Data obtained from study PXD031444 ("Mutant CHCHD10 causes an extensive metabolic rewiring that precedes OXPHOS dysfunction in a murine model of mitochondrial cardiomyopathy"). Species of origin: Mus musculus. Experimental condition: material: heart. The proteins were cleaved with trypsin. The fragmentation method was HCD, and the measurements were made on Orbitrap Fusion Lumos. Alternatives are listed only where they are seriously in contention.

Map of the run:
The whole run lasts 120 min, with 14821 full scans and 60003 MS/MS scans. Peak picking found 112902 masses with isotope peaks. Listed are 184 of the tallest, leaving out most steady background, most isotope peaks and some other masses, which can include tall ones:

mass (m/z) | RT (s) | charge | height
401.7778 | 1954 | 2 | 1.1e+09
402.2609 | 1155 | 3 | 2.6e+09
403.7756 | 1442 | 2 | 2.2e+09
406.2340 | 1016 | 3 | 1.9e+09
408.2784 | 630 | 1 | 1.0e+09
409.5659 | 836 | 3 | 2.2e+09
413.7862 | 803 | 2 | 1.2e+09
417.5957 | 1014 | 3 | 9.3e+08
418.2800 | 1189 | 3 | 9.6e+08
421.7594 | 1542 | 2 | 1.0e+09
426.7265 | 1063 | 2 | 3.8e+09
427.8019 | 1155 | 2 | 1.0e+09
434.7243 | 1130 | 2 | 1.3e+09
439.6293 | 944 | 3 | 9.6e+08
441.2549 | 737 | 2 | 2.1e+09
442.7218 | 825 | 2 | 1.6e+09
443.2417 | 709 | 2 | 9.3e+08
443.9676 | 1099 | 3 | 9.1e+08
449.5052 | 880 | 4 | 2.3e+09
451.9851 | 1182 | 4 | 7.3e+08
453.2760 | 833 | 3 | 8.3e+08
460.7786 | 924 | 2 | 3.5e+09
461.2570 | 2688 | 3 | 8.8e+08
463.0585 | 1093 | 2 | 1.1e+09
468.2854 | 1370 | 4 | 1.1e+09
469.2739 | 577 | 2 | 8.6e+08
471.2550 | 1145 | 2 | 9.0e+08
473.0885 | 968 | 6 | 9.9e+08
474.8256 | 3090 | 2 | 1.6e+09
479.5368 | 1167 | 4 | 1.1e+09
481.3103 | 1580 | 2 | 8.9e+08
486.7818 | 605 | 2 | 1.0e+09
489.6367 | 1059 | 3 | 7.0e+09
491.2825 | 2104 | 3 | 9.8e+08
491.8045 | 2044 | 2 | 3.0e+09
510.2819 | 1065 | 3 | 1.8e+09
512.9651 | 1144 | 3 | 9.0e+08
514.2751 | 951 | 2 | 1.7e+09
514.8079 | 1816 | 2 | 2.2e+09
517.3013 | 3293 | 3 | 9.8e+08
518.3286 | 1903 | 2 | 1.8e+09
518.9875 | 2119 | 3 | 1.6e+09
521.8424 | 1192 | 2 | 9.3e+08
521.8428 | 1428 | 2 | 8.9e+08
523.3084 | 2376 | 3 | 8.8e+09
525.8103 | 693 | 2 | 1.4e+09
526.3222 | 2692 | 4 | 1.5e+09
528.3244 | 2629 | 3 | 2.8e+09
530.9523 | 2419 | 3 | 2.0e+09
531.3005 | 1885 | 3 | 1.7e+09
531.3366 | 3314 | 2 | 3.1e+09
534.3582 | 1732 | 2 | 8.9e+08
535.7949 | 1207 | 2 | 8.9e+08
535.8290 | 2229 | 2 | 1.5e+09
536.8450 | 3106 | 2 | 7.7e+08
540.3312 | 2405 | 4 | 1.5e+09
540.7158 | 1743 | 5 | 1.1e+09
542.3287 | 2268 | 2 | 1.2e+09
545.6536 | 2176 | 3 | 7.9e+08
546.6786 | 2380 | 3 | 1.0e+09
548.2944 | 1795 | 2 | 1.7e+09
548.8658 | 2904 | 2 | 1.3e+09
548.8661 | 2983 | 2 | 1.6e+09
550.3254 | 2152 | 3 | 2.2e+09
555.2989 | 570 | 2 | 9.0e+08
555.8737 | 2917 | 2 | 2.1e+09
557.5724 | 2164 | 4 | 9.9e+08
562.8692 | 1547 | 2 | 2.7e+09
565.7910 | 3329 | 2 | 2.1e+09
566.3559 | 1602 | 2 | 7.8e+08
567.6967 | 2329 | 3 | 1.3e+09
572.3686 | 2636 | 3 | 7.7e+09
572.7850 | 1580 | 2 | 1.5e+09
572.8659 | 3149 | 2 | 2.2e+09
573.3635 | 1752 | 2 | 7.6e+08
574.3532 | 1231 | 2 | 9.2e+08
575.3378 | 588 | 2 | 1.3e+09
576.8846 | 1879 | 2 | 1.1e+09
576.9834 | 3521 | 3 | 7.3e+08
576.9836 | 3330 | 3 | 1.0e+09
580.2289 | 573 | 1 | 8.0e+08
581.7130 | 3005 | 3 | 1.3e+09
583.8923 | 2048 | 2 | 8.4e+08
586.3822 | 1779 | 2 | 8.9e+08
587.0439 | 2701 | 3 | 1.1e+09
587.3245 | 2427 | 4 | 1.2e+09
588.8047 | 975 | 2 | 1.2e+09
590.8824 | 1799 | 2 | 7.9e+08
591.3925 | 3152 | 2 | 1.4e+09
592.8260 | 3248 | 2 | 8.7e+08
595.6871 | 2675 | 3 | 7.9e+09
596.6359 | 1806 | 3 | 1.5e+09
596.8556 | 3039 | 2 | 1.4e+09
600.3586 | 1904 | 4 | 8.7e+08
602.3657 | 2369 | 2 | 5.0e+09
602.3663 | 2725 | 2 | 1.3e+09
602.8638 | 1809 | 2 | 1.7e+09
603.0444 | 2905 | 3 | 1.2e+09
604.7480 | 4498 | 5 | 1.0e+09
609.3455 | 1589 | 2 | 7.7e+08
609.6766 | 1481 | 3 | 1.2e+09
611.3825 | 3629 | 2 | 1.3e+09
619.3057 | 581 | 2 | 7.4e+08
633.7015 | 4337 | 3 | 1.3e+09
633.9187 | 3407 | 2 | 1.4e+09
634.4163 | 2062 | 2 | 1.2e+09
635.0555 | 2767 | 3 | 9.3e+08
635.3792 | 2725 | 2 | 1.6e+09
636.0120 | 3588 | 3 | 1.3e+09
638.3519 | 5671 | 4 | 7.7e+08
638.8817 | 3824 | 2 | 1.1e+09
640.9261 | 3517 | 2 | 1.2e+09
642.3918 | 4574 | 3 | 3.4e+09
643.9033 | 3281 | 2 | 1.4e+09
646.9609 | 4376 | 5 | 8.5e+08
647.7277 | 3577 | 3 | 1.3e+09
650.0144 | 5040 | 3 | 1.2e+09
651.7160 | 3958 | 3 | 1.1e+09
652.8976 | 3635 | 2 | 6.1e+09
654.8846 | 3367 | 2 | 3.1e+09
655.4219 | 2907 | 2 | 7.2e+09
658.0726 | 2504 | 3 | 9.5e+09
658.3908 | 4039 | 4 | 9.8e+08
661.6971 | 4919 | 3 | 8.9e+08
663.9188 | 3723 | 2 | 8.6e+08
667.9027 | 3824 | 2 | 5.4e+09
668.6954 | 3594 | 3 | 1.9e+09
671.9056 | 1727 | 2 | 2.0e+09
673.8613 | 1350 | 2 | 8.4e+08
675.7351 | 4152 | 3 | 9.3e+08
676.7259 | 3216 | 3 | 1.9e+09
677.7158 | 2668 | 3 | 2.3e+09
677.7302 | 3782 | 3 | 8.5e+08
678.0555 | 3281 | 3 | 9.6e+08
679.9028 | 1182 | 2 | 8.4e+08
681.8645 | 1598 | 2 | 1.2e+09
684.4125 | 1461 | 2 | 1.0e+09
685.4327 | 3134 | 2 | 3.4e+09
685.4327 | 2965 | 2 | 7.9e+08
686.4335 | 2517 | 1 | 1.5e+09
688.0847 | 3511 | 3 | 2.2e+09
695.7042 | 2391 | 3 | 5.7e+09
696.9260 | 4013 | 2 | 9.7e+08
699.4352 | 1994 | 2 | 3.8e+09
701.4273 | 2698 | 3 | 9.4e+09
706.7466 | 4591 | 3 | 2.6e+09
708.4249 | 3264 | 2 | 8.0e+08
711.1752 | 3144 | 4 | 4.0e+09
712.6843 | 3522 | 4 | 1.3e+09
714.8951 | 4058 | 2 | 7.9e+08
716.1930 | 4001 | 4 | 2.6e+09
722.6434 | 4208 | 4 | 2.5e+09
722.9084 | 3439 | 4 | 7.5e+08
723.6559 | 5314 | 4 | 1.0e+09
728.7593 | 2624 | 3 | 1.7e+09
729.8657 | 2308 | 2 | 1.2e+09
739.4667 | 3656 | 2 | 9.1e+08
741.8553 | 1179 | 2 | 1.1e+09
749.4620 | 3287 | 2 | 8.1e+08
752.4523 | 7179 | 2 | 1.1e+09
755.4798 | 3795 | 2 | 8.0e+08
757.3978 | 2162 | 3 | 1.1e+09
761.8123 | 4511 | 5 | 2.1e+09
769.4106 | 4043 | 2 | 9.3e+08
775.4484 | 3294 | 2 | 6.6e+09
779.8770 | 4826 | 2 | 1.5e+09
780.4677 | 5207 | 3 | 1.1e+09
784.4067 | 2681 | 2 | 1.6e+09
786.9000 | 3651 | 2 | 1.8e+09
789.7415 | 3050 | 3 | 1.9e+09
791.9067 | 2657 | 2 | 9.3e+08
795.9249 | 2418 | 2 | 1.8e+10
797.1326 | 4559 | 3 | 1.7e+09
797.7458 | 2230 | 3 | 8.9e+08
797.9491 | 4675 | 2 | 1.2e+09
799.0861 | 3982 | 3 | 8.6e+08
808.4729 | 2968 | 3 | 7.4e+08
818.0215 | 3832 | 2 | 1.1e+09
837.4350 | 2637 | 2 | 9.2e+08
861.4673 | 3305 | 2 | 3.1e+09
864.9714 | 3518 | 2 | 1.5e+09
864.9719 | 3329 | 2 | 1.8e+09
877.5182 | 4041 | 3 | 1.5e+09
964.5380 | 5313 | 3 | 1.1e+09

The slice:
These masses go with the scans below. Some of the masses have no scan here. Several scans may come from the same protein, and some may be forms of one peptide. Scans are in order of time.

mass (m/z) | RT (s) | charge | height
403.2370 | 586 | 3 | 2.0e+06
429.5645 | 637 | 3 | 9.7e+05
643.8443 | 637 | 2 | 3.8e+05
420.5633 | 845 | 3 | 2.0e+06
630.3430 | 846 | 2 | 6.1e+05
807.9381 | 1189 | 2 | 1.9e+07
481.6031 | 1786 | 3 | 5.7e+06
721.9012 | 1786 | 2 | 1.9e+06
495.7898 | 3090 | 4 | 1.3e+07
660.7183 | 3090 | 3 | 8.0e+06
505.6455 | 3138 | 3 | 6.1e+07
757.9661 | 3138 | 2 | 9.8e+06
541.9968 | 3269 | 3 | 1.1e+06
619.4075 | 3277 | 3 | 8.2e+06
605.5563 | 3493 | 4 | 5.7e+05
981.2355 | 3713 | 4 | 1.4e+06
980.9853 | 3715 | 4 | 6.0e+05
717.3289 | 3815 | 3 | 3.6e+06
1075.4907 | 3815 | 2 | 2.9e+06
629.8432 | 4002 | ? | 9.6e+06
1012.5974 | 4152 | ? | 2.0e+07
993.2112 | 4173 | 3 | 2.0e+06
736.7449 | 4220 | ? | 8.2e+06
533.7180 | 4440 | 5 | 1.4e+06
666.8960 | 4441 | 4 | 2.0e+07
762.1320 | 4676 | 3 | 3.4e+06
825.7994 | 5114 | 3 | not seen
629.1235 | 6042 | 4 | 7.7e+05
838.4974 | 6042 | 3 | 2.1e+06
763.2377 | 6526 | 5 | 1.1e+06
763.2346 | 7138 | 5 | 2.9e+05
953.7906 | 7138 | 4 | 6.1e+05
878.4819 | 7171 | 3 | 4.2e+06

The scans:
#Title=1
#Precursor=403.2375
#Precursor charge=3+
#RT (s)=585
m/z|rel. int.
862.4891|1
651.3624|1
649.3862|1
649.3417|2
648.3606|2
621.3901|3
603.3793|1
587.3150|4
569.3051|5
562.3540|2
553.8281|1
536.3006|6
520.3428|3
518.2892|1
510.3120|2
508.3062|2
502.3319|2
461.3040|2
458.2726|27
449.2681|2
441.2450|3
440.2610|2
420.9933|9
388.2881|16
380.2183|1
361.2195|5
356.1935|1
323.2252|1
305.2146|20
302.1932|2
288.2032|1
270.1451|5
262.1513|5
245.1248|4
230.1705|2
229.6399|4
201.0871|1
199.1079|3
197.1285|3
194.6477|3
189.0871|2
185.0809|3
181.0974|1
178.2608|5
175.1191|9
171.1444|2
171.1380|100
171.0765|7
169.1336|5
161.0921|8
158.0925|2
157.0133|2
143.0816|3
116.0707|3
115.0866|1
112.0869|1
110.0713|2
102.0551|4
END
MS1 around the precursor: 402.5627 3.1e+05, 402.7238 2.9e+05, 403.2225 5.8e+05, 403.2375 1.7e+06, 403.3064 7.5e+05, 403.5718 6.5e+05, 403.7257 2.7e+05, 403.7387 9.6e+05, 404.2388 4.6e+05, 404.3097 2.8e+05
Best hit: TSK[+304.2071]EPVSR
Confidence: 99%
Source protein: AP-2 complex subunit alpha-1 (Ap2a1, P17426)
Peak identities: 175.1191 is y1, 262.1513 is y2, 361.2195 is y3, 458.2726 is y4, 229.6399 is y4(2+), 587.3150 is y5, 510.3120 is y6(2+), 553.8281 is y7(2+), 189.0871 is b2, 621.3901 is b3, 158.0925 is y1-NH3, 245.1248 is y2-NH3, 440.2610 is y4-H2O, 441.2450 is y4-NH3, 569.3051 is y5-H2O, 171.0765 is b2-H2O, 603.3793 is b3-H2O, 302.1932 is b3-H2O(2+), 161.0921 is a2, 649.3862 is SK[+304.2071]E internal, 102.0551 is immonium E, 112.0869 is immonium R-NH3, 305.2146 is intact tag

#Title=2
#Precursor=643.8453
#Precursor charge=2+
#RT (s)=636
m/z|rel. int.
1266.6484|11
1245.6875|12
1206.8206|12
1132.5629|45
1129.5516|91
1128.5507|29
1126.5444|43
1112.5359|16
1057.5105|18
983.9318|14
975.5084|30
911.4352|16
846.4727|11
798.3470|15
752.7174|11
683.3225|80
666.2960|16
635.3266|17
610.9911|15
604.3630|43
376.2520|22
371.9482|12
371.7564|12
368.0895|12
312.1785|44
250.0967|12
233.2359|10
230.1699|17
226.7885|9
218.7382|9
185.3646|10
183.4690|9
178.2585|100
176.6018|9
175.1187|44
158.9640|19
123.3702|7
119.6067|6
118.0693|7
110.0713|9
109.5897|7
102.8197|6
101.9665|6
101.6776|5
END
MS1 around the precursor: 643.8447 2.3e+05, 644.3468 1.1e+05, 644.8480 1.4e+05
Best hit: [+304.2071]-AIDNQEHR
Confidence: 99%
Source protein: Protein LSM14 homolog A (Lsm14a, Q8K2F8)
Peak identities: 175.1187 is y1, 312.1785 is y2, 683.3225 is y5, 798.3470 is y6, 911.4352 is y7, 376.2520 is b1, 604.3630 is b3, 846.4727 is b5, 975.5084 is b6, 666.2960 is y5-NH3, 635.3266 is precursor-NH3(2+), 110.0713 is immonium H

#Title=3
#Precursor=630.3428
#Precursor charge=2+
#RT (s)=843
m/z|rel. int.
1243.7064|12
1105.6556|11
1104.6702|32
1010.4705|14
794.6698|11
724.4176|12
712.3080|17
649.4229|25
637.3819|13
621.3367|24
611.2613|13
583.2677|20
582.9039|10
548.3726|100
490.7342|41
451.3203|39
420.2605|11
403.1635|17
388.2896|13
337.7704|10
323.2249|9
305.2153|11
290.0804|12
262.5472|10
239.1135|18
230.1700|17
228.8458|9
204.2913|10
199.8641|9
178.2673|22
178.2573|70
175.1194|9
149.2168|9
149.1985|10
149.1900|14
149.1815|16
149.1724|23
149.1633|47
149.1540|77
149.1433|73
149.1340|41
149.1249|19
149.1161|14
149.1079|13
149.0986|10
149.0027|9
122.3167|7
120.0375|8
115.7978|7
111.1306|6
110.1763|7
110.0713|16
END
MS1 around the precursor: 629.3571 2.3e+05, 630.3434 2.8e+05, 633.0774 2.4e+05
Best hit: EC[+57.0215]LAHTPK[+304.2071]
Confidence: 98%
Source protein: Glutathione S-transferase omega-1 (Gsto1, O09131)
Peak identities: 451.3203 is y1, 548.3726 is y2, 649.4229 is y3, 290.0804 is b2, 403.1635 is b3, 611.2613 is b5, 712.3080 is b6, 420.2605 is y5-H2O(2+), 583.2677 is a5, 621.3367 is precursor-H2O(2+), 110.0713 is immonium H, 305.2153 is intact tag

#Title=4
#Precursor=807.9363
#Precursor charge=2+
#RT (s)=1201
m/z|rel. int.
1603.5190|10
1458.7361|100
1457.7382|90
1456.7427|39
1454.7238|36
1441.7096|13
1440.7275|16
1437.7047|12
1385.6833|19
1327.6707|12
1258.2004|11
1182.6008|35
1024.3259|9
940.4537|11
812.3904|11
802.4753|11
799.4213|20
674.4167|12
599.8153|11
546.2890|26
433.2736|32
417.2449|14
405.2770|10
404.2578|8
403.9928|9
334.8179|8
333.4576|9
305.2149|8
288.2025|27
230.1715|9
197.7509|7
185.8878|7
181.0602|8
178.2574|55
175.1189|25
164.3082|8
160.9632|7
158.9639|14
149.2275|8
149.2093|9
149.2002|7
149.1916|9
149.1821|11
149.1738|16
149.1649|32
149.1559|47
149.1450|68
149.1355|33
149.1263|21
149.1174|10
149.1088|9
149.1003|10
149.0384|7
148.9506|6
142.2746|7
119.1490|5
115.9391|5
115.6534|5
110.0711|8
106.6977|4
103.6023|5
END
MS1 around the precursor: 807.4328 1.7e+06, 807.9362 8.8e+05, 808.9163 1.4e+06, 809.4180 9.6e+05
Best hit: [+304.2071]-QLQQHEEELR at M+1
Confidence: 99%
Source protein: Small ribosomal subunit protein mS31 (Mrps31, Q61733)
Peak identities: 175.1189 is y1, 288.2025 is y2, 417.2449 is y3, 546.2890 is y4, 812.3904 is y6, 940.4537 is y7, 433.2736 is b1, 674.4167 is b3, 802.4753 is b4, 405.2770 is a1, 110.0711 is immonium H, 305.2149 is intact tag

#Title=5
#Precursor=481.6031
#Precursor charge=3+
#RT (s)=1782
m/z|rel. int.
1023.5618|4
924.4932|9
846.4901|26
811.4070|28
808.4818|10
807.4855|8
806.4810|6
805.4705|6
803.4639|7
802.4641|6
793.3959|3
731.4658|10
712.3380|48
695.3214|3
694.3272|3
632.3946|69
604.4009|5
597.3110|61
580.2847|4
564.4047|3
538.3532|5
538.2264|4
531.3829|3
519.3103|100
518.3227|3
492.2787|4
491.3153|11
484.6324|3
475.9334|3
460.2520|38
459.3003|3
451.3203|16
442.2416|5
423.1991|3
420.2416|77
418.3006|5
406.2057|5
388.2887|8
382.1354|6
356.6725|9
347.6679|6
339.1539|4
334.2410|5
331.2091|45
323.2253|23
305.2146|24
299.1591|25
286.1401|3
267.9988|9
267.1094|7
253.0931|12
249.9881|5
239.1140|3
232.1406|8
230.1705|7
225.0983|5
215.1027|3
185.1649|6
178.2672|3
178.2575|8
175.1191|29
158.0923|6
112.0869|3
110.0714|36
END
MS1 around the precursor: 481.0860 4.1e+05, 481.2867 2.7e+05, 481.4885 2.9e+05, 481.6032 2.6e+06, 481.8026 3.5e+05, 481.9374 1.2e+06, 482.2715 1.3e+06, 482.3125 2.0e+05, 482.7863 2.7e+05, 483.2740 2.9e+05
Best hit: [+304.2071]-DVLVDHEGVR
Confidence: 99%
Source protein: Queuosine 5'-phosphate N-glycosylase/hydrolase (QNG1, G3X8U3)
Peak identities: 175.1191 is y1, 331.2091 is y3, 460.2520 is y4, 597.3110 is y5, 299.1591 is y5(2+), 712.3380 is y6, 356.6725 is y6(2+), 811.4070 is y7, 406.2057 is y7(2+), 924.4932 is y8, 1023.5618 is y9, 420.2416 is b1, 519.3103 is b2, 632.3946 is b3, 731.4658 is b4, 846.4901 is b5, 492.2787 is b6(2+), 158.0923 is y1-NH3, 442.2416 is y4-H2O, 580.2847 is y5-NH3, 694.3272 is y6-H2O, 347.6679 is y6-H2O(2+), 793.3959 is y7-H2O, 491.3153 is a2, 604.4009 is a3, 215.1027 is VD internal, 225.0983 is DH-CO internal, 239.1140 is HE-CO internal, 253.0931 is DH internal, 267.1094 is HE internal, 286.1401 is EGV internal, 382.1354 is DHE internal, 423.1991 is HEGV internal, 110.0714 is immonium H, 112.0869 is immonium R-NH3, 305.2146 is intact tag

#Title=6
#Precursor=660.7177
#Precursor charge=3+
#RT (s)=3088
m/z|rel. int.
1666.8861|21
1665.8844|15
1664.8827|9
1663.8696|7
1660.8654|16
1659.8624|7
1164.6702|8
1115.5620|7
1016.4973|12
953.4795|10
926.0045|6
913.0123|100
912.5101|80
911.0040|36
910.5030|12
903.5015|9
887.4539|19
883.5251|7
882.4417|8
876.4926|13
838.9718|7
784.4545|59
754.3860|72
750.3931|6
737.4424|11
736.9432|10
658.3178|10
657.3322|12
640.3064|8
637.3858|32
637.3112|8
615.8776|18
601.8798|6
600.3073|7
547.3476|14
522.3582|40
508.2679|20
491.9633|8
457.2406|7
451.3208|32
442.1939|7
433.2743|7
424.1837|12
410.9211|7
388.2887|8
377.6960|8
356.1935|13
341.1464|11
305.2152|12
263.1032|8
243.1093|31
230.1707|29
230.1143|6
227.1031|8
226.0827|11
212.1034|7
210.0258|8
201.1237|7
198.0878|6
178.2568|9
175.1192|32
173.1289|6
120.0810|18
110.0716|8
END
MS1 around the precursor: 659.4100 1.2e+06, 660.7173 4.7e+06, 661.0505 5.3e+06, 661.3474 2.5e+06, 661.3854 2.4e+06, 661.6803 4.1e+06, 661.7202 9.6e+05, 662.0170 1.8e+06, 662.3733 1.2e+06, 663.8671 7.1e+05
Best hit: [+304.2071]-QK[+304.2071]VEHIEWFR
Confidence: 99%
Source protein: Small ribosomal subunit protein mS31 (Mrps31, Q61733)
Peak identities: 175.1192 is y1, 508.2679 is y3, 637.3112 is y4, 750.3931 is y5, 887.4539 is y6, 1016.4973 is y7, 1115.5620 is y8, 433.2743 is b1, 547.3476 is b4(2+), 615.8776 is b5(2+), 736.9432 is b7(2+), 110.0716 is immonium H, 120.0810 is immonium F, 305.2152 is intact tag, 737.4424 is b7(2+) M+1

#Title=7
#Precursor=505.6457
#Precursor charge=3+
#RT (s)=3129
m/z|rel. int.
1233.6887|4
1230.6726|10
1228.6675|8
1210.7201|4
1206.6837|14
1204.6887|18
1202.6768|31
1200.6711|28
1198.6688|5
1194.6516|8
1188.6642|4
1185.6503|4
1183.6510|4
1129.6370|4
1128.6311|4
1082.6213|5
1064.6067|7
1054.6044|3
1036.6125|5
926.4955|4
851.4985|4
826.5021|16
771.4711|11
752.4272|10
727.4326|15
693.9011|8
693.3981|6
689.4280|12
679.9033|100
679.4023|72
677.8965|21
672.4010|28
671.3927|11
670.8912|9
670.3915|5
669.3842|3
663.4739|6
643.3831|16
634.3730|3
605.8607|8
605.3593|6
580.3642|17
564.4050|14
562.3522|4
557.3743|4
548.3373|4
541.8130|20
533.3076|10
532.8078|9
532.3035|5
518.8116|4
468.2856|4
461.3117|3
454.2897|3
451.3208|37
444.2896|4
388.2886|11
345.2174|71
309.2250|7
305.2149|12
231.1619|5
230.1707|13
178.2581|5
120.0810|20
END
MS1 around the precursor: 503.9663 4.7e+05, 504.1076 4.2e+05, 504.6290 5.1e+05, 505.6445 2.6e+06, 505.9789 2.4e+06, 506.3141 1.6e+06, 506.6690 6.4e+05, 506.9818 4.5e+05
Best hit: [+304.2071]-RLDVFEK[+304.2071]
Confidence: 99%
Source protein: 26S proteasome non-ATPase regulatory subunit 1 (Psmd1, Q3TXS7)
Peak identities: 451.3208 is y1, 580.3642 is y2, 727.4326 is y3, 826.5021 is y4, 1054.6044 is y6, 461.3117 is b1, 231.1619 is b1(2+), 689.4280 is b3, 345.2174 is b3(2+), 468.2856 is b5(2+), 1064.6067 is b6, 532.8078 is b6(2+), 562.3522 is y2-H2O, 557.3743 is b2-NH3, 672.4010 is b3-NH3, 771.4711 is b4-NH3, 1036.6125 is a6, 120.0810 is immonium F, 305.2149 is intact tag, 533.3076 is b6(2+) M+1

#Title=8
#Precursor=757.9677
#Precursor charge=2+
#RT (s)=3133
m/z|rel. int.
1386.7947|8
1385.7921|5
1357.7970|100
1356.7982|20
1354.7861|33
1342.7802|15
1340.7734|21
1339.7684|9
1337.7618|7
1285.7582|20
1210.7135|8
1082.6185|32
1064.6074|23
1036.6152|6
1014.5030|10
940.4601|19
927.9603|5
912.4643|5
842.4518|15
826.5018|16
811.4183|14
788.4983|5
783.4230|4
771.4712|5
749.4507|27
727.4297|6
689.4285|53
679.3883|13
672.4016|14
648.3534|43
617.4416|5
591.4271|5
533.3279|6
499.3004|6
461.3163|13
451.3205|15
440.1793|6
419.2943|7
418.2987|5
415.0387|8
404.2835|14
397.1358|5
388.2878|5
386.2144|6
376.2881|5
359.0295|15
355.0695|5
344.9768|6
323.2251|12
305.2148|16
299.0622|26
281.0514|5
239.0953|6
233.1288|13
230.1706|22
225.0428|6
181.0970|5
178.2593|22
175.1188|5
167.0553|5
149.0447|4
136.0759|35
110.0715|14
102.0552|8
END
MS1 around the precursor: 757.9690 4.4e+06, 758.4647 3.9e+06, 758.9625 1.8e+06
Same neutral mass as scan 7, in a different charge state and at about the same time. Recurring here: that scan's b1, b3, b6, y1, y3 and y4.
Best hit: [+304.2071]-RLDVFEK[+304.2071]
Confidence: 95%
Source protein: 26S proteasome non-ATPase regulatory subunit 1 (Psmd1, Q3TXS7)
Peak identities: 451.3205 is y1, 727.4297 is y3, 826.5018 is y4, 461.3163 is b1, 689.4285 is b3, 788.4983 is b4, 1064.6074 is b6, 672.4016 is b3-NH3, 771.4712 is b4-NH3, 1036.6152 is a6, 749.4507 is precursor-NH3(2+), 102.0552 is immonium E, 305.2148 is intact tag

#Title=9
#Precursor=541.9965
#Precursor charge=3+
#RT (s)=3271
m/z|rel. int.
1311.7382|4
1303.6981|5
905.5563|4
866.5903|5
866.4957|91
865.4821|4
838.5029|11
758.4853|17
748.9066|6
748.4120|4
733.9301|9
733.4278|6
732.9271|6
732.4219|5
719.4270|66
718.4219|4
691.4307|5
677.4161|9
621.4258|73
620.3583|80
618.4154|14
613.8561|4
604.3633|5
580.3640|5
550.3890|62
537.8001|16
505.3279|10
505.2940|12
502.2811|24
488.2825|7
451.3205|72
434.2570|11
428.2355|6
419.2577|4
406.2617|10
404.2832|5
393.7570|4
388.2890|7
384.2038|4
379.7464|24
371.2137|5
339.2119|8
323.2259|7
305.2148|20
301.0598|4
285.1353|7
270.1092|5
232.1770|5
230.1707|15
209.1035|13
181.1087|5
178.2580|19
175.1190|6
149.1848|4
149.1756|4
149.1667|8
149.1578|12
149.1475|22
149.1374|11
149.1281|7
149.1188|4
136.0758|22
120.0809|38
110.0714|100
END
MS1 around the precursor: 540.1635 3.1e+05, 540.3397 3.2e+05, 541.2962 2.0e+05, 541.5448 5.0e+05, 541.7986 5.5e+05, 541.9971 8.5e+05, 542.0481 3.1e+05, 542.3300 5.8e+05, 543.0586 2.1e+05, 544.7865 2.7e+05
Best hit: [+304.2071]-TVDVFHAVK[+304.2071]
Confidence: 99%
Source protein: Receptor-type tyrosine-protein phosphatase mu (Ptprm, P28828)
Peak identities: 451.3205 is y1, 550.3890 is y2, 621.4258 is y3, 758.4853 is y4, 379.7464 is y4(2+), 905.5563 is y5, 406.2617 is b1, 505.3279 is b2, 620.3583 is b3, 719.4270 is b4, 866.4957 is b5, 502.2811 is b6(2+), 537.8001 is b7(2+), 691.4307 is a4, 838.5029 is a5, 181.1087 is HA-CO internal, 209.1035 is HA internal, 285.1353 is FH internal, 384.2038 is VFH internal, 110.0714 is immonium H, 120.0809 is immonium F, 305.2148 is intact tag

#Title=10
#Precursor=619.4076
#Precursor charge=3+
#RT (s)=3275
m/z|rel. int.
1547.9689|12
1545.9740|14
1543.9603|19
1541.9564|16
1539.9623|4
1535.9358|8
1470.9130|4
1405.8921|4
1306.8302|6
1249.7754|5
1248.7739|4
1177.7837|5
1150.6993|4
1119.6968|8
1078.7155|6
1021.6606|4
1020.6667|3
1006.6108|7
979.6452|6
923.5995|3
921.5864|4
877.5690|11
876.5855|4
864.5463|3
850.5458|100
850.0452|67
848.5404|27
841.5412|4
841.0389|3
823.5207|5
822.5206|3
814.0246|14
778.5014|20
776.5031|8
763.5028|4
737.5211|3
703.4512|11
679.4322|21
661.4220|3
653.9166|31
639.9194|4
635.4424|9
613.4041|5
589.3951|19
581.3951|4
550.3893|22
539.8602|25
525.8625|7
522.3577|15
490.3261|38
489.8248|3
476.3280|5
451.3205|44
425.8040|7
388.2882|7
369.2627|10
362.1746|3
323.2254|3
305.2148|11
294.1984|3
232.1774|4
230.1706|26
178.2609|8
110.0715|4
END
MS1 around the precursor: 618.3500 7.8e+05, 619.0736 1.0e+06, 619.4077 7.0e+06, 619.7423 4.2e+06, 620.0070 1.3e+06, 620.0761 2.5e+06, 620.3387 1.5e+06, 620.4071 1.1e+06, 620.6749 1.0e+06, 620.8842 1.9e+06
Best hit: [+304.2071]-K[+304.2071]LEVVEVK[+304.2071]
Confidence: 99%
Source protein: Receptor-type tyrosine-protein phosphatase mu (Ptprm, P28828)
Peak identities: 451.3205 is y1, 550.3893 is y2, 679.4322 is y3, 778.5014 is y4, 877.5690 is y5, 1006.6108 is y6, 1119.6968 is y7, 737.5211 is b1, 369.2627 is b1(2+), 425.8040 is b2(2+), 979.6452 is b3, 490.3261 is b3(2+), 1078.7155 is b4, 539.8602 is b4(2+), 1177.7837 is b5, 589.3951 is b5(2+), 1306.8302 is b6, 653.9166 is b6(2+), 1405.8921 is b7, 703.4512 is b7(2+), 661.4220 is y3-H2O, 613.4041 is precursor-H2O(3+), 305.2148 is intact tag

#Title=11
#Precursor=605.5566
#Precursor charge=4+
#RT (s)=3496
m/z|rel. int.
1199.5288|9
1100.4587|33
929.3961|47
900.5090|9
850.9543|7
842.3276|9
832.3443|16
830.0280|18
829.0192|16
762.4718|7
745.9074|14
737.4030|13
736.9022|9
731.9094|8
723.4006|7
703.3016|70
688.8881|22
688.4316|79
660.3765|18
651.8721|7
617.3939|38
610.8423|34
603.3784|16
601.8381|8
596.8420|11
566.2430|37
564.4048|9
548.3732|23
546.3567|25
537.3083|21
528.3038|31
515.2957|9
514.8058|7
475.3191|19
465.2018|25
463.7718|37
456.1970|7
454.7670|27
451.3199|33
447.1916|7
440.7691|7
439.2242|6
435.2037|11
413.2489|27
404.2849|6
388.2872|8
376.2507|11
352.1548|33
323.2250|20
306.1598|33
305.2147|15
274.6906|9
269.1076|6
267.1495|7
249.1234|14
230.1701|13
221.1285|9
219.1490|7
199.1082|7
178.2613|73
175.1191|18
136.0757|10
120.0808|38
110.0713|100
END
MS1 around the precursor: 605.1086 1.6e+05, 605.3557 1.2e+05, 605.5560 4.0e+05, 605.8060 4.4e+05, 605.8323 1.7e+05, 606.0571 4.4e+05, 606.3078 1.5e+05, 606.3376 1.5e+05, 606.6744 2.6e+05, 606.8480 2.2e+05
Best hit: [+304.2071]-AVAAAHTFFVGNPEHMEMR
Confidence: 99%
Source protein: Prolyl 3-hydroxylase 1 (P3h1, Q3V1T4)
Peak identities: 175.1191 is y1, 306.1598 is y2, 435.2037 is y3, 566.2430 is y4, 703.3016 is y5, 352.1548 is y5(2+), 832.3443 is y6, 929.3961 is y7, 465.2018 is y7(2+), 1100.4587 is y9, 1199.5288 is y10, 376.2507 is b1, 475.3191 is b2, 546.3567 is b3, 617.3939 is b4, 688.4316 is b5, 413.2489 is b6(2+), 463.7718 is b7(2+), 537.3083 is b8(2+), 610.8423 is b9(2+), 660.3765 is b10(2+), 688.8881 is b11(2+), 745.9074 is b12(2+), 456.1970 is y7-H2O(2+), 454.7670 is b7-H2O(2+), 528.3038 is b8-H2O(2+), 601.8381 is b9-H2O(2+), 736.9022 is b12-H2O(2+), 221.1285 is TF-CO internal, 249.1234 is TF internal, 269.1076 is HM internal, 110.0713 is immonium H, 120.0808 is immonium F, 305.2147 is intact tag, 737.4030 is b12-H2O(2+) M+1

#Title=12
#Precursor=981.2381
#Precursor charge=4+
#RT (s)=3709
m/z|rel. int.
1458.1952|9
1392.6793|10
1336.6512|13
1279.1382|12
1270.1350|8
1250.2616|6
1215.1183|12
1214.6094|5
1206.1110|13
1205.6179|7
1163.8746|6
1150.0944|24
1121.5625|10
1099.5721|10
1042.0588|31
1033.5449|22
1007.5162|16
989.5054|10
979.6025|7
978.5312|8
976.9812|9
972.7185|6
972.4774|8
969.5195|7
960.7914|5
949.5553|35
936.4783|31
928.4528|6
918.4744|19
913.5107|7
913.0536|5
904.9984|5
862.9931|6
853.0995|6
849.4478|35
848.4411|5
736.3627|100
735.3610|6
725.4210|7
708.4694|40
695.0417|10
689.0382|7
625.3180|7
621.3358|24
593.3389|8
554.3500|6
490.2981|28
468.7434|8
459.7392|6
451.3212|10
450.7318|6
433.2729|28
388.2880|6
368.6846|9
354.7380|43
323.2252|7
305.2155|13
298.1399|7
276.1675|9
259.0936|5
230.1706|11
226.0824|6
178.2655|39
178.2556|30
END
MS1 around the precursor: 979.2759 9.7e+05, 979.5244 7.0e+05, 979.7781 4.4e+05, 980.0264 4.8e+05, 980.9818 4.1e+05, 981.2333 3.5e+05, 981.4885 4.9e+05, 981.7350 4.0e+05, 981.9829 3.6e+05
Best hit: [+304.2071]-QGMDLSANQDEETDQETFQLEIDRDTRK[+304.2071] at M+1
Confidence: 98%
Source protein: Fascin (Fscn1, Q61553)
Peak identities: 451.3212 is y1, 708.4694 is y3, 354.7380 is y3(2+), 979.6025 is y5, 725.4210 is y9(2+), 862.9931 is y11(2+), 913.5107 is y12(2+), 1042.0588 is y14(2+), 695.0417 is y14(3+), 1099.5721 is y15(2+), 1150.0944 is y16(2+), 1214.6094 is y17(2+), 1279.1382 is y18(2+), 853.0995 is y18(3+), 1336.6512 is y19(2+), 433.2729 is b1, 490.2981 is b2, 621.3358 is b3, 736.3627 is b4, 849.4478 is b5, 936.4783 is b6, 1007.5162 is b7, 1121.5625 is b8, 904.9984 is y12-NH3(2+), 969.5195 is y13-NH3(2+), 1033.5449 is y14-NH3(2+), 1205.6179 is y17-H2O(2+), 1206.1110 is y17-NH3(2+), 1270.1350 is y18-H2O(2+), 918.4744 is b6-H2O, 989.5054 is b7-H2O, 593.3389 is a3, 259.0936 is EE internal, 305.2155 is intact tag, 1215.1183 is y17(2+) M+1

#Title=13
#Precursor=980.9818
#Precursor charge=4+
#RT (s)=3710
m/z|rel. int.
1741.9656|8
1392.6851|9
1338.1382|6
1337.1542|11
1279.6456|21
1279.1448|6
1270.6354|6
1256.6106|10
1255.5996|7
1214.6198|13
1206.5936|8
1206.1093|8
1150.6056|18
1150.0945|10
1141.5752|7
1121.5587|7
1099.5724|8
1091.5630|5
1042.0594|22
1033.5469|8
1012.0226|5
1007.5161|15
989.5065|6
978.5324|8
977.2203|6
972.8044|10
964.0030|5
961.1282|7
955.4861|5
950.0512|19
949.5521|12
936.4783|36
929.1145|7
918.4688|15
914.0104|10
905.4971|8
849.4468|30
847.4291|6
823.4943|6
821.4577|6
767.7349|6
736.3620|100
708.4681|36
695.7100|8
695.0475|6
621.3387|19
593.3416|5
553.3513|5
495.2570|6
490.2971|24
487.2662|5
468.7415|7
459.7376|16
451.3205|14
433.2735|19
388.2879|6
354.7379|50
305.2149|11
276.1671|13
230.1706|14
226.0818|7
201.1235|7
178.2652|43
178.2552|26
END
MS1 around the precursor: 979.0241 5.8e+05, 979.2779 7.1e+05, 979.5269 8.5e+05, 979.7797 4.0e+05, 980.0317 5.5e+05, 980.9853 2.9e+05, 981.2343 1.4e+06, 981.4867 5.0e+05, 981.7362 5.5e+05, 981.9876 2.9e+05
Best hit: [+304.2071]-QGMDLSANQDEETDQETFQLEIDRDTRK[+304.2071]
Confidence: 99%
Source protein: Fascin (Fscn1, Q61553)
Peak identities: 451.3205 is y1, 708.4681 is y3, 354.7379 is y3(2+), 823.4943 is y4, 1042.0594 is y14(2+), 695.0475 is y14(3+), 1099.5724 is y15(2+), 1150.0945 is y16(2+), 1214.6198 is y17(2+), 1279.1448 is y18(2+), 433.2735 is b1, 490.2971 is b2, 621.3387 is b3, 736.3620 is b4, 849.4468 is b5, 936.4783 is b6, 1007.5161 is b7, 1121.5587 is b8, 1033.5469 is y14-NH3(2+), 1141.5752 is y16-NH3(2+), 1206.1093 is y17-NH3(2+), 1270.6354 is y18-NH3(2+), 918.4688 is b6-H2O, 989.5065 is b7-H2O, 593.3416 is a3, 201.1235 is LS internal, 305.2149 is intact tag, 1150.6056 is y16(2+) M+1

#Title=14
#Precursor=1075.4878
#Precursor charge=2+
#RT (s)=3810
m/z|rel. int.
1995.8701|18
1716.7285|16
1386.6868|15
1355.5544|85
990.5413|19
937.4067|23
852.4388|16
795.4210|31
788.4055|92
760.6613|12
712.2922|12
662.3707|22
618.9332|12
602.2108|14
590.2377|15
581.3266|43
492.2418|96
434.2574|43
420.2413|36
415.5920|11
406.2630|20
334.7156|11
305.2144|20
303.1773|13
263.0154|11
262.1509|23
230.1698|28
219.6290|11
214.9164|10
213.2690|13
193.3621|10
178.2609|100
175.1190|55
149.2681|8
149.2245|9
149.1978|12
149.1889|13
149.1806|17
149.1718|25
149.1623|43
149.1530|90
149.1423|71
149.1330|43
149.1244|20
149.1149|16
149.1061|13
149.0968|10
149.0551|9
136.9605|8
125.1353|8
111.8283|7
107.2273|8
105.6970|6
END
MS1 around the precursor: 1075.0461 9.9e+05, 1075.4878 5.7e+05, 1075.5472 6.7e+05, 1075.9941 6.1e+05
Best hit: [+304.2071]-EFVDGMTELGC[+57.0215]DSTER
Confidence: 90%
Source protein: DCN1-like protein (Dcun1d2, G5E8Q5)
Peak identities: 175.1190 is y1, 492.2418 is y4, 937.4067 is y8, 1355.5544 is y12, 1716.7285 is y15, 434.2574 is b1, 581.3266 is b2, 795.4210 is b4, 852.4388 is b5, 590.2377 is y5-NH3, 406.2630 is a1, 305.2144 is intact tag

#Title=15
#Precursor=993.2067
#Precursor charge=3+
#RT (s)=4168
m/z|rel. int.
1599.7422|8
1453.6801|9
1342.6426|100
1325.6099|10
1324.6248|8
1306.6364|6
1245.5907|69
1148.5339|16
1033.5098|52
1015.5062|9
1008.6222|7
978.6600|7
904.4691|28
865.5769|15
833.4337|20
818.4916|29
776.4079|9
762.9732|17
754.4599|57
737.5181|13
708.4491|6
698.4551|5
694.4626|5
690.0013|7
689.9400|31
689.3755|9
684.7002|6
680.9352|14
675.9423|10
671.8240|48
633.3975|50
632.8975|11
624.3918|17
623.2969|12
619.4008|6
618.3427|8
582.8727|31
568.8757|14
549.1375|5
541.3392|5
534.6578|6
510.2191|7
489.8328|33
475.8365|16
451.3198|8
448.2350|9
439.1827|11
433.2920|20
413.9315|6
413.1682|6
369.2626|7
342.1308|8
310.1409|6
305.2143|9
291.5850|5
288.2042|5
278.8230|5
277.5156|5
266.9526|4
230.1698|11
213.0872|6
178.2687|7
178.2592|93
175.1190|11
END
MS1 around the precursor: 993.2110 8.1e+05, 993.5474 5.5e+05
Best hit: [+304.2071]-K[+304.2071]QIWTLEQPPDEAGSAAVC[+57.0215]LR
Confidence: 99%
Source protein: Fascin (Fscn1, Q61553)
Peak identities: 175.1190 is y1, 288.2042 is y2, 448.2350 is y3, 618.3427 is y5, 689.3755 is y6, 776.4079 is y7, 833.4337 is y8, 904.4691 is y9, 1033.5098 is y10, 1148.5339 is y11, 1245.5907 is y12, 623.2969 is y12(2+), 1342.6426 is y13, 671.8240 is y13(2+), 1599.7422 is y15, 737.5181 is b1, 369.2626 is b1(2+), 865.5769 is b2, 433.2920 is b2(2+), 978.6600 is b3, 489.8328 is b3(2+), 582.8727 is b4(2+), 633.3975 is b5(2+), 689.9400 is b6(2+), 754.4599 is b7(2+), 818.4916 is b8(2+), 1015.5062 is y10-H2O, 1324.6248 is y13-H2O, 1325.6099 is y13-NH3, 1453.6801 is y14-NH3, 624.3918 is b5-H2O(2+), 680.9352 is b6-H2O(2+), 213.0872 is PD internal, 310.1409 is PPD internal, 342.1308 is PDE internal, 413.1682 is PDEA internal, 439.1827 is PPDE internal, 510.2191 is PPDEA internal, 305.2143 is intact tag

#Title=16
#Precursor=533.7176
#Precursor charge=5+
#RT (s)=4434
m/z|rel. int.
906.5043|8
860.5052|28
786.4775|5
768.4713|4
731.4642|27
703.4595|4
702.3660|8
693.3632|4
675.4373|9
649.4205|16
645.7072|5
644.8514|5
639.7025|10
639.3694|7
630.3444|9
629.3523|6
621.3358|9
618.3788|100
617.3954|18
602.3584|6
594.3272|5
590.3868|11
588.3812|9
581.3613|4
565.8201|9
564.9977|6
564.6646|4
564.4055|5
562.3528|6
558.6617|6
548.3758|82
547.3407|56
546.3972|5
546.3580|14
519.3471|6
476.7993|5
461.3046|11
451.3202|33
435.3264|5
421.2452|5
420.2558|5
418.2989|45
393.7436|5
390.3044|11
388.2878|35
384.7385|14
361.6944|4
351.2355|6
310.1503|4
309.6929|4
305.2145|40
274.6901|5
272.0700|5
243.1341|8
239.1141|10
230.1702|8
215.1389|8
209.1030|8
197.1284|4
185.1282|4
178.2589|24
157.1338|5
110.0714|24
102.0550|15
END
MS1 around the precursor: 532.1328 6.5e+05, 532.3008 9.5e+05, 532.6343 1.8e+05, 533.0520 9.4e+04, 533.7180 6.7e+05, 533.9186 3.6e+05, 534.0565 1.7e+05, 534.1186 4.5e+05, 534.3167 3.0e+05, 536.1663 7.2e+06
Relative to scan 3, the neutral mass is about 1404.88 Da heavier. The peaks in common include scan 3's y1, y2 and y3.
Best hit: [+304.2071]-LEALELK[+304.2071]EC[+57.0215]LAHTPK[+304.2071]
Confidence: 99%
Source protein: Glutathione S-transferase omega-1 (Gsto1, O09131)
Peak identities: 451.3202 is y1, 548.3758 is y2, 274.6901 is y2(2+), 649.4205 is y3, 786.4775 is y4, 393.7436 is y4(2+), 565.8201 is y7(2+), 630.3444 is y8(2+), 564.6646 is y9(3+), 602.3584 is y10(3+), 418.2989 is b1, 547.3407 is b2, 618.3788 is b3, 731.4642 is b4, 860.5052 is b5, 768.4713 is y4-H2O, 384.7385 is y4-H2O(2+), 420.2558 is y5-H2O(2+), 476.7993 is y6-H2O(2+), 621.3358 is y8-H2O(2+), 390.3044 is a1, 519.3471 is a2, 590.3868 is a3, 157.1338 is AL-CO internal, 185.1282 is AL internal, 209.1030 is AH internal, 215.1389 is LE-CO internal, 239.1141 is HT internal, 243.1341 is LE internal, 310.1503 is AHT internal, 546.3972 is LK[+304.2071] internal, 562.3528 is K[+304.2071]E internal, 675.4373 is ELK[+304.2071] internal, 102.0550 is immonium E, 110.0714 is immonium H, 305.2145 is intact tag, 564.9977 is y9(3+) M+1

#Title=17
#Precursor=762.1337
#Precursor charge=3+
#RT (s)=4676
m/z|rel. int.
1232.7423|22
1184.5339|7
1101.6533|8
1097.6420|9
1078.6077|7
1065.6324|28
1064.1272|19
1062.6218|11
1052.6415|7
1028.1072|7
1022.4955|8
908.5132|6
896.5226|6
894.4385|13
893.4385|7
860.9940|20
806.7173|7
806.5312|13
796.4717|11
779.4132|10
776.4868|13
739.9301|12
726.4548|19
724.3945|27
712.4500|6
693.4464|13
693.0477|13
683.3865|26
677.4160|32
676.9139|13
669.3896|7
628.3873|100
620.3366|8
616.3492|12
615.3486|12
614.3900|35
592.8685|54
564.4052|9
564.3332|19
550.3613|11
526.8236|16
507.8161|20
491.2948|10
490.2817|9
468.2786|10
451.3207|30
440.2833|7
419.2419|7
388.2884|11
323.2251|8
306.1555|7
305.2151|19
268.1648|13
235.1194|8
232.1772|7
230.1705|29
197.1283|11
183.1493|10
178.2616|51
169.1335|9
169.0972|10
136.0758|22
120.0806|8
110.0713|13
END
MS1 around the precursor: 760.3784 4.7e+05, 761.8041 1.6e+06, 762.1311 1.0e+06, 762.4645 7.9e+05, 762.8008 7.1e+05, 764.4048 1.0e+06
Best hit: [+304.2071]-WEK[+304.2071]PSEILEIK[+304.2071]
Confidence: 99%
Source protein: Protein-L-histidine N-pros-methyltransferase (Mettl9, Q9EPL4)
Peak identities: 451.3207 is y1, 564.4052 is y2, 693.4464 is y3, 806.5312 is y4, 1232.7423 is y8, 491.2948 is b1, 620.3366 is b2, 1052.6415 is b3, 526.8236 is b3(2+), 683.3865 is b6(2+), 739.9301 is b7(2+), 796.4717 is b8(2+), 860.9940 is b9(2+), 305.2151 is intact tag

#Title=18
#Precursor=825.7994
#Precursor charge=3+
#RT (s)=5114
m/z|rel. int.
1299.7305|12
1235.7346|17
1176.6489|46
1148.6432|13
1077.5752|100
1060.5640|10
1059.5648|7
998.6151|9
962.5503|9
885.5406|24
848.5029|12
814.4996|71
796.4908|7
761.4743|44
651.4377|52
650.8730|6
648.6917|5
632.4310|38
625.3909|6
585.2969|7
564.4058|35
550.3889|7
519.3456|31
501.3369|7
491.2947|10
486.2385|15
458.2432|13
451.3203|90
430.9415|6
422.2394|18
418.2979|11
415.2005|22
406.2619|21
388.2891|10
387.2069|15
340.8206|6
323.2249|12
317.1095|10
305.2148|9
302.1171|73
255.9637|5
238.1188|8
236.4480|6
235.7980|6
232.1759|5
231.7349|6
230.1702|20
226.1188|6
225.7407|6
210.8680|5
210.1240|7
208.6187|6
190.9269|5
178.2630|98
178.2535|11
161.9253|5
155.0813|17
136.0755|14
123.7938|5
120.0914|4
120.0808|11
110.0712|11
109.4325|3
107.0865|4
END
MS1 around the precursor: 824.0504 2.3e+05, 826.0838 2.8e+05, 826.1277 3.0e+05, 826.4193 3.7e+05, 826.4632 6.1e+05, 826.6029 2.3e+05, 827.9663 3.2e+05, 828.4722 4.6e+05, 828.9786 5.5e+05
Best hit: [+304.2071]-TILESNDVPGM[+15.9949]LAYSLK[+304.2071]
Confidence: 90%
Source protein: 26S proteasome non-ATPase regulatory subunit 1 (Psmd1, Q3TXS7)
Peak identities: 451.3203 is y1, 564.4058 is y2, 651.4377 is y3, 814.4996 is y4, 885.5406 is y5, 998.6151 is y6, 1299.7305 is y9, 406.2619 is b1, 519.3456 is b2, 632.4310 is b3, 761.4743 is b4, 848.5029 is b5, 962.5503 is b6, 1077.5752 is b7, 1176.6489 is b8, 796.4908 is y4-H2O, 491.2947 is y6-NH3(2+), 1235.7346 is y9-CH4SO, 501.3369 is b2-H2O, 1059.5648 is b7-H2O, 1148.6432 is a8, 155.0813 is PG internal, 302.1171 is PGM[+15.9949] internal, 317.1095 is SND internal, 415.2005 is PGM[+15.9949]L internal, 486.2385 is PGM[+15.9949]LA internal, 136.0755 is immonium Y, 305.2148 is intact tag

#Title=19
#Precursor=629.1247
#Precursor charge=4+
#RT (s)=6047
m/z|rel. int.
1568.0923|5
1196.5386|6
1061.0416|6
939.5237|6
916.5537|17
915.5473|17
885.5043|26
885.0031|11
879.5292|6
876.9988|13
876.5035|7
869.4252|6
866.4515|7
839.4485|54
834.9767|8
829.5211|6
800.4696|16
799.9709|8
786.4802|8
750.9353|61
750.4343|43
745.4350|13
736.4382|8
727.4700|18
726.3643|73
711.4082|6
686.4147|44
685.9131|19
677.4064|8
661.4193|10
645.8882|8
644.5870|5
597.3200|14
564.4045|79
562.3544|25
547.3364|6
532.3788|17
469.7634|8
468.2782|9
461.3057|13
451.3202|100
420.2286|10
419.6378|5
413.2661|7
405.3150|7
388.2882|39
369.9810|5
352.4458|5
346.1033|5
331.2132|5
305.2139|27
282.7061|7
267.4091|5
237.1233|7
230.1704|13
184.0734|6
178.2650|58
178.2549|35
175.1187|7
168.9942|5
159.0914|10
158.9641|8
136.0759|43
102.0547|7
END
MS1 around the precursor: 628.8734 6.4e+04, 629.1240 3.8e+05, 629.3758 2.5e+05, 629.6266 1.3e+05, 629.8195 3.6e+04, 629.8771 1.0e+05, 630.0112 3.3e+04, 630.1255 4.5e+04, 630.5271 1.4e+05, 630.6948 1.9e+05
Best hit: [+304.2071]-YEEIVK[+304.2071]EVSTYIK[+304.2071]
Confidence: 99%
Source protein: Elongation factor 1-alpha 1 (Eef1a1, P10126)
Peak identities: 451.3202 is y1, 564.4045 is y2, 282.7061 is y2(2+), 727.4700 is y3, 915.5473 is y5, 468.2782 is b1, 597.3200 is b2, 726.3643 is b3, 839.4485 is b4, 685.9131 is b6(2+), 750.4343 is b7(2+), 799.9709 is b8(2+), 677.4064 is b6-NH3(2+), 834.9767 is b9-NH3(2+), 885.0031 is b10-H2O(2+), 532.3788 is VK[+304.2071] internal, 562.3544 is K[+304.2071]E internal, 661.4193 is VK[+304.2071]E internal, 102.0547 is immonium E, 136.0759 is immonium Y, 305.2139 is intact tag, 750.9353 is b7(2+) M+1, 916.5537 is y5 M+1

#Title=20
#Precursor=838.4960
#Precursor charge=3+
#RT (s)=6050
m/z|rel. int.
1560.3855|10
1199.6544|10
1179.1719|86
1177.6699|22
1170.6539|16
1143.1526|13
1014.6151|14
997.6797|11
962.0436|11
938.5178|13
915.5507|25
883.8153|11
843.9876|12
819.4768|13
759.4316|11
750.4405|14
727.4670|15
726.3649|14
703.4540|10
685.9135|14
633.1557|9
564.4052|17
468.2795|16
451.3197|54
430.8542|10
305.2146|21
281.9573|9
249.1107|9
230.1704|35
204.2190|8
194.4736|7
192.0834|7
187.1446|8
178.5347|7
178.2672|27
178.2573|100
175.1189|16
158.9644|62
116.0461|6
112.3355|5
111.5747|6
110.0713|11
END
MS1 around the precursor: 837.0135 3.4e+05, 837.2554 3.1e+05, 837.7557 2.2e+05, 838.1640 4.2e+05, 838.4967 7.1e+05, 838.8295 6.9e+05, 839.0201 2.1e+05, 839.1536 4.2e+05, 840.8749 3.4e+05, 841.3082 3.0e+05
The same neutral mass as scan 19, at another charge and at about the same time. Recurring here: scan 19's b1, b3, b6(2+), b7(2+), y1, y2, y3 and y5.
Best hit: [+304.2071]-YEEIVK[+304.2071]EVSTYIK[+304.2071]
Confidence: 99%
Source protein: Elongation factor 1-alpha 1 (Eef1a1, P10126)
Peak identities: 451.3197 is y1, 564.4052 is y2, 727.4670 is y3, 915.5507 is y5, 1014.6151 is y6, 468.2795 is b1, 726.3649 is b3, 938.5178 is b5, 685.9135 is b6(2+), 750.4405 is b7(2+), 305.2146 is intact tag

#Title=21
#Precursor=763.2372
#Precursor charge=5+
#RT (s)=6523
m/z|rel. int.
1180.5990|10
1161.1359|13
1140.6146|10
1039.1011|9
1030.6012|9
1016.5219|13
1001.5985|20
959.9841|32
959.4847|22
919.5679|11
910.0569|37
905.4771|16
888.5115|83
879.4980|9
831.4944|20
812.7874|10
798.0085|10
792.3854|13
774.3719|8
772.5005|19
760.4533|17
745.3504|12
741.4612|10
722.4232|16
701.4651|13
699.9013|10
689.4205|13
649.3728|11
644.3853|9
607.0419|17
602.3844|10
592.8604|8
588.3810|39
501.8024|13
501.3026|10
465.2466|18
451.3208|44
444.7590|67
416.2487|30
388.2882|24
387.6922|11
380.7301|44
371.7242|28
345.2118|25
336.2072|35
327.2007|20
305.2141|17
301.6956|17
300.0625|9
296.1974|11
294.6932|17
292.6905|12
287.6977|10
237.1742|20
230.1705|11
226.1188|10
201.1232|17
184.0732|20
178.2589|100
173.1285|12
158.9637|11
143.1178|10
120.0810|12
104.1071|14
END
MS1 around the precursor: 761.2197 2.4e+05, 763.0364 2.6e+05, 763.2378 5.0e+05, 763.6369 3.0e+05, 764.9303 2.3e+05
Best hit: [+304.2071]-M[+15.9949]ITSAAGIISLLDEEEPQLK[+304.2071]EFALHK[+304.2071]
Confidence: 90%
Source protein: 26S proteasome non-ATPase regulatory subunit 1 (Psmd1, Q3TXS7)
Peak identities: 451.3208 is y1, 588.3810 is y2, 294.6932 is y2(2+), 701.4651 is y3, 772.5005 is y4, 919.5679 is y5, 910.0569 is y10(2+), 607.0419 is y10(3+), 1039.1011 is y12(2+), 1161.1359 is y14(2+), 1030.6012 is y6-H2O, 602.3844 is b3-CH4SO, 689.4205 is b4-CH4SO, 760.4533 is b5-CH4SO, 831.4944 is b6-CH4SO, 888.5115 is b7-CH4SO, 1001.5985 is b8-CH4SO, 120.0810 is immonium F, 305.2141 is intact tag

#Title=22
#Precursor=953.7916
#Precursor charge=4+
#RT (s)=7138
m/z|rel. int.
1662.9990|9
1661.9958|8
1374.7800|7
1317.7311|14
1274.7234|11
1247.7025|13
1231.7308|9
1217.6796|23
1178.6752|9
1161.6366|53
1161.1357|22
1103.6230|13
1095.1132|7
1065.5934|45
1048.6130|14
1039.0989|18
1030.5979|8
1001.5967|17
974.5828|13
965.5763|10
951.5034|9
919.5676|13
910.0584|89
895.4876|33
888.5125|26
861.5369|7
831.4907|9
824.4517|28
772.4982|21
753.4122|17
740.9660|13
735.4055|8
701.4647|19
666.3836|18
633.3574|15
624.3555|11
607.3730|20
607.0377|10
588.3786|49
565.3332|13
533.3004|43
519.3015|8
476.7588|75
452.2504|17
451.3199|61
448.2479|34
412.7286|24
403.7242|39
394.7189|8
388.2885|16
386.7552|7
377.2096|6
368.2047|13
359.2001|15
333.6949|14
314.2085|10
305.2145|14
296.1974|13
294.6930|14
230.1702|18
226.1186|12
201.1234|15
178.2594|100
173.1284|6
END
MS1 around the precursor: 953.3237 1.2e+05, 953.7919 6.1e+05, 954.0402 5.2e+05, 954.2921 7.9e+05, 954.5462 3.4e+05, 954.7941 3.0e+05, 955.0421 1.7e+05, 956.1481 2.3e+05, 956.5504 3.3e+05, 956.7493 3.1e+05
Same neutral mass as scan 21, at another charge, but 10 min later. Recurring here: that scan's y2(2+), y3, y4, y5, y10(2+), y10(3+), y12(2+) and y14(2+).
Best hit: [+304.2071]-M[+15.9949]ITSAAGIISLLDEEEPQLK[+304.2071]EFALHK[+304.2071]
Confidence: 99%
Source protein: 26S proteasome non-ATPase regulatory subunit 1 (Psmd1, Q3TXS7)
Peak identities: 451.3199 is y1, 588.3786 is y2, 294.6930 is y2(2+), 701.4647 is y3, 772.4982 is y4, 386.7552 is y4(2+), 919.5676 is y5, 1048.6130 is y6, 740.9660 is y7(2+), 861.5369 is y9(2+), 910.0584 is y10(2+), 607.0377 is y10(3+), 974.5828 is y11(2+), 1039.0989 is y12(2+), 1103.6230 is y13(2+), 1161.1357 is y14(2+), 1217.6796 is y15(2+), 1317.7311 is y17(2+), 452.2504 is b1, 565.3332 is b2, 666.3836 is b3, 753.4122 is b4, 824.4517 is b5, 895.4876 is b6, 1065.5934 is b8, 1178.6752 is b9, 1030.5979 is y6-H2O, 965.5763 is y11-H2O(2+), 1095.1132 is y13-NH3(2+), 735.4055 is b4-H2O, 831.4907 is b6-CH4SO, 888.5125 is b7-CH4SO, 1001.5967 is b8-CH4SO, 1247.7025 is b10-H2O, 173.1284 is IS-CO internal, 201.1234 is IS internal, 226.1186 is PQ internal, 296.1974 is IIS-H2O internal, 314.2085 is IIS internal, 305.2145 is intact tag, 607.3730 is y10(3+) M+1, 1161.6366 is y14(2+) M+1

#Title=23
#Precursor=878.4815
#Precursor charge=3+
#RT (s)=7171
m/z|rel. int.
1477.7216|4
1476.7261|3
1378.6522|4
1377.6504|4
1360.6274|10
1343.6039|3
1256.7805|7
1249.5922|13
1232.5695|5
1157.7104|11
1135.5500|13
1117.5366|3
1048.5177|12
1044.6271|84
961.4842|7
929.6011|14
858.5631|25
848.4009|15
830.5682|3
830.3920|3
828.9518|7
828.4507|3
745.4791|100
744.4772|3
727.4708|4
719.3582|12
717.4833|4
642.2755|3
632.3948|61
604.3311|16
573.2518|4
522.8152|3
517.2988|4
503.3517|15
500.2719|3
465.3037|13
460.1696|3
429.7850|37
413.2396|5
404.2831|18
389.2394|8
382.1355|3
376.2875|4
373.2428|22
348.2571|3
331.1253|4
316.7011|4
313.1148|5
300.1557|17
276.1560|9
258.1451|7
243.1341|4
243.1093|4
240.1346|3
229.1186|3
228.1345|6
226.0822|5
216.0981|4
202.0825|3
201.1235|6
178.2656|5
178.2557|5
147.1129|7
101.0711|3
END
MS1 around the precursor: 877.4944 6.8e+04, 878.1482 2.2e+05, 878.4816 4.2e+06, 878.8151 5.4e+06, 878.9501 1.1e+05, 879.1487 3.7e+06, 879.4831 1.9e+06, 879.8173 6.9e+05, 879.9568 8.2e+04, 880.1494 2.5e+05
Best hit: [+304.2071]-LVDLLGWTQ[+0.9840]ELLDLMQRER
Confidence: 35%
Next best: [+304.2071]-LVDLLGWTQELLDLMQ[+0.9840]RER, probability 5%; [+304.2071]-LVDLLGWTQELLDLMQRER at M+1, probability 5%
Source protein: NAD-dependent protein deacetylase sirtuin-3 (Sirt3, Q8R104), if the peptide is right
Peak identities for the first candidate: 719.3582 is y5, 632.3948 is b3, 745.4791 is b4, 858.5631 is b5, 727.4708 is b4-H2O, 717.4833 is a4, 830.5682 is a5, 101.0711 is immonium Q

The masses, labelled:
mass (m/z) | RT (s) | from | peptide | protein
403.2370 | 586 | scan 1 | TSK[+304.2071]EPVSR | Ap2a1
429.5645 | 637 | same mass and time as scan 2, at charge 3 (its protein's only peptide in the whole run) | [+304.2071]-AIDNQEHR | Lsm14a (rests on one peptide)
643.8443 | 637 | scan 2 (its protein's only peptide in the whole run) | [+304.2071]-AIDNQEHR | Lsm14a (rests on one peptide)
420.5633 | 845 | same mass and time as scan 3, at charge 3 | EC[+57.0215]LAHTPK[+304.2071] | Gsto1
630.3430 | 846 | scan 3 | EC[+57.0215]LAHTPK[+304.2071] | Gsto1
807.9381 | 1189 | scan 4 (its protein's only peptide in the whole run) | [+304.2071]-QLQQHEEELR at M+1 | Mrps31 (rests on one peptide)
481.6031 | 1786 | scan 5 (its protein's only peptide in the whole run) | [+304.2071]-DVLVDHEGVR | QNG1 (rests on one peptide)
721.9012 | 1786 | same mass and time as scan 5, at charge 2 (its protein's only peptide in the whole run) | [+304.2071]-DVLVDHEGVR | QNG1 (rests on one peptide)
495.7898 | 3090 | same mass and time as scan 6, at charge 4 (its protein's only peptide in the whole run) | [+304.2071]-QK[+304.2071]VEHIEWFR | Mrps31 (rests on one peptide)
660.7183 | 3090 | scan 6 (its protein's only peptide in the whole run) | [+304.2071]-QK[+304.2071]VEHIEWFR | Mrps31 (rests on one peptide)
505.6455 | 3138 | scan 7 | [+304.2071]-RLDVFEK[+304.2071] | Psmd1
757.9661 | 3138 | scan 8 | [+304.2071]-RLDVFEK[+304.2071] | Psmd1
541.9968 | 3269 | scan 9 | [+304.2071]-TVDVFHAVK[+304.2071] | Ptprm
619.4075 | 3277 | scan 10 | [+304.2071]-K[+304.2071]LEVVEVK[+304.2071] | Ptprm
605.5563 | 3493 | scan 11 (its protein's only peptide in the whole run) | [+304.2071]-AVAAAHTFFVGNPEHMEMR | P3h1 (rests on one peptide)
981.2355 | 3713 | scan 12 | [+304.2071]-QGMDLSANQDEETDQETFQLEIDRDTRK[+304.2071] at M+1 | Fscn1
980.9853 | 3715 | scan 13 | [+304.2071]-QGMDLSANQDEETDQETFQLEIDRDTRK[+304.2071] | Fscn1
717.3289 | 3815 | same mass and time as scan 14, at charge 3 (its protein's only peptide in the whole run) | [+304.2071]-EFVDGMTELGC[+57.0215]DSTER | Dcun1d2 (rests on one peptide)
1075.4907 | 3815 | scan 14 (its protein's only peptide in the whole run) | [+304.2071]-EFVDGMTELGC[+57.0215]DSTER | Dcun1d2 (rests on one peptide)
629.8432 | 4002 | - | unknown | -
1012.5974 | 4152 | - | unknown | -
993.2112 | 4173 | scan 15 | [+304.2071]-K[+304.2071]QIWTLEQPPDEAGSAAVC[+57.0215]LR | Fscn1
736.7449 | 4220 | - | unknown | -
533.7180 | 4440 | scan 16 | [+304.2071]-LEALELK[+304.2071]EC[+57.0215]LAHTPK[+304.2071] | Gsto1
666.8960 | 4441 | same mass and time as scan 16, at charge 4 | [+304.2071]-LEALELK[+304.2071]EC[+57.0215]LAHTPK[+304.2071] | Gsto1
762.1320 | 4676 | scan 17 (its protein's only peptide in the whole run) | [+304.2071]-WEK[+304.2071]PSEILEIK[+304.2071] | Mettl9 (rests on one peptide)
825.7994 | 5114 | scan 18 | [+304.2071]-TILESNDVPGM[+15.9949]LAYSLK[+304.2071] | Psmd1
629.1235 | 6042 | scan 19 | [+304.2071]-YEEIVK[+304.2071]EVSTYIK[+304.2071] | Eef1a1
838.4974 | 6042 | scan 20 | [+304.2071]-YEEIVK[+304.2071]EVSTYIK[+304.2071] | Eef1a1
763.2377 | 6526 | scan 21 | [+304.2071]-M[+15.9949]ITSAAGIISLLDEEEPQLK[+304.2071]EFALHK[+304.2071] | Psmd1
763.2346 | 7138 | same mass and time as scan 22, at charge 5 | [+304.2071]-M[+15.9949]ITSAAGIISLLDEEEPQLK[+304.2071]EFALHK[+304.2071] | Psmd1
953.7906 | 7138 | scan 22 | [+304.2071]-M[+15.9949]ITSAAGIISLLDEEEPQLK[+304.2071]EFALHK[+304.2071] | Psmd1
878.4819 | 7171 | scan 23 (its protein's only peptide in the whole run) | [+304.2071]-LVDLLGWTQ[+0.9840]ELLDLMQRER (only a guess) | Sirt3, if the peptide is right (rests on one peptide)

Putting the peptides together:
- Scans 3 and 16: 2 peptides of Glutathione S-transferase omega-1 (Gsto1, O09131). These scans cover residues 183-197 of its 240 residues.
- Scans 4 and 6: 2 peptides of Small ribosomal subunit protein mS31 (Mrps31, Q61733). These scans cover residues 169-178 and 357-366 of its 384 residues.
- Scans 7, 8, 18, 21 and 22: 3 peptides of 26S proteasome non-ATPase regulatory subunit 1 (Psmd1, Q3TXS7). These scans cover residues 1-26 and 159-182 of its 953 residues.
- Scans 9 and 10: 2 peptides of Receptor-type tyrosine-protein phosphatase mu (Ptprm, P28828). These scans cover residues 385-392 and 1414-1422 of its 1452 residues.
- Scans 12, 13 and 15: 2 peptides of Fascin (Fscn1, Q61553). These scans cover residues 43-63 and 277-304 of its 493 residues.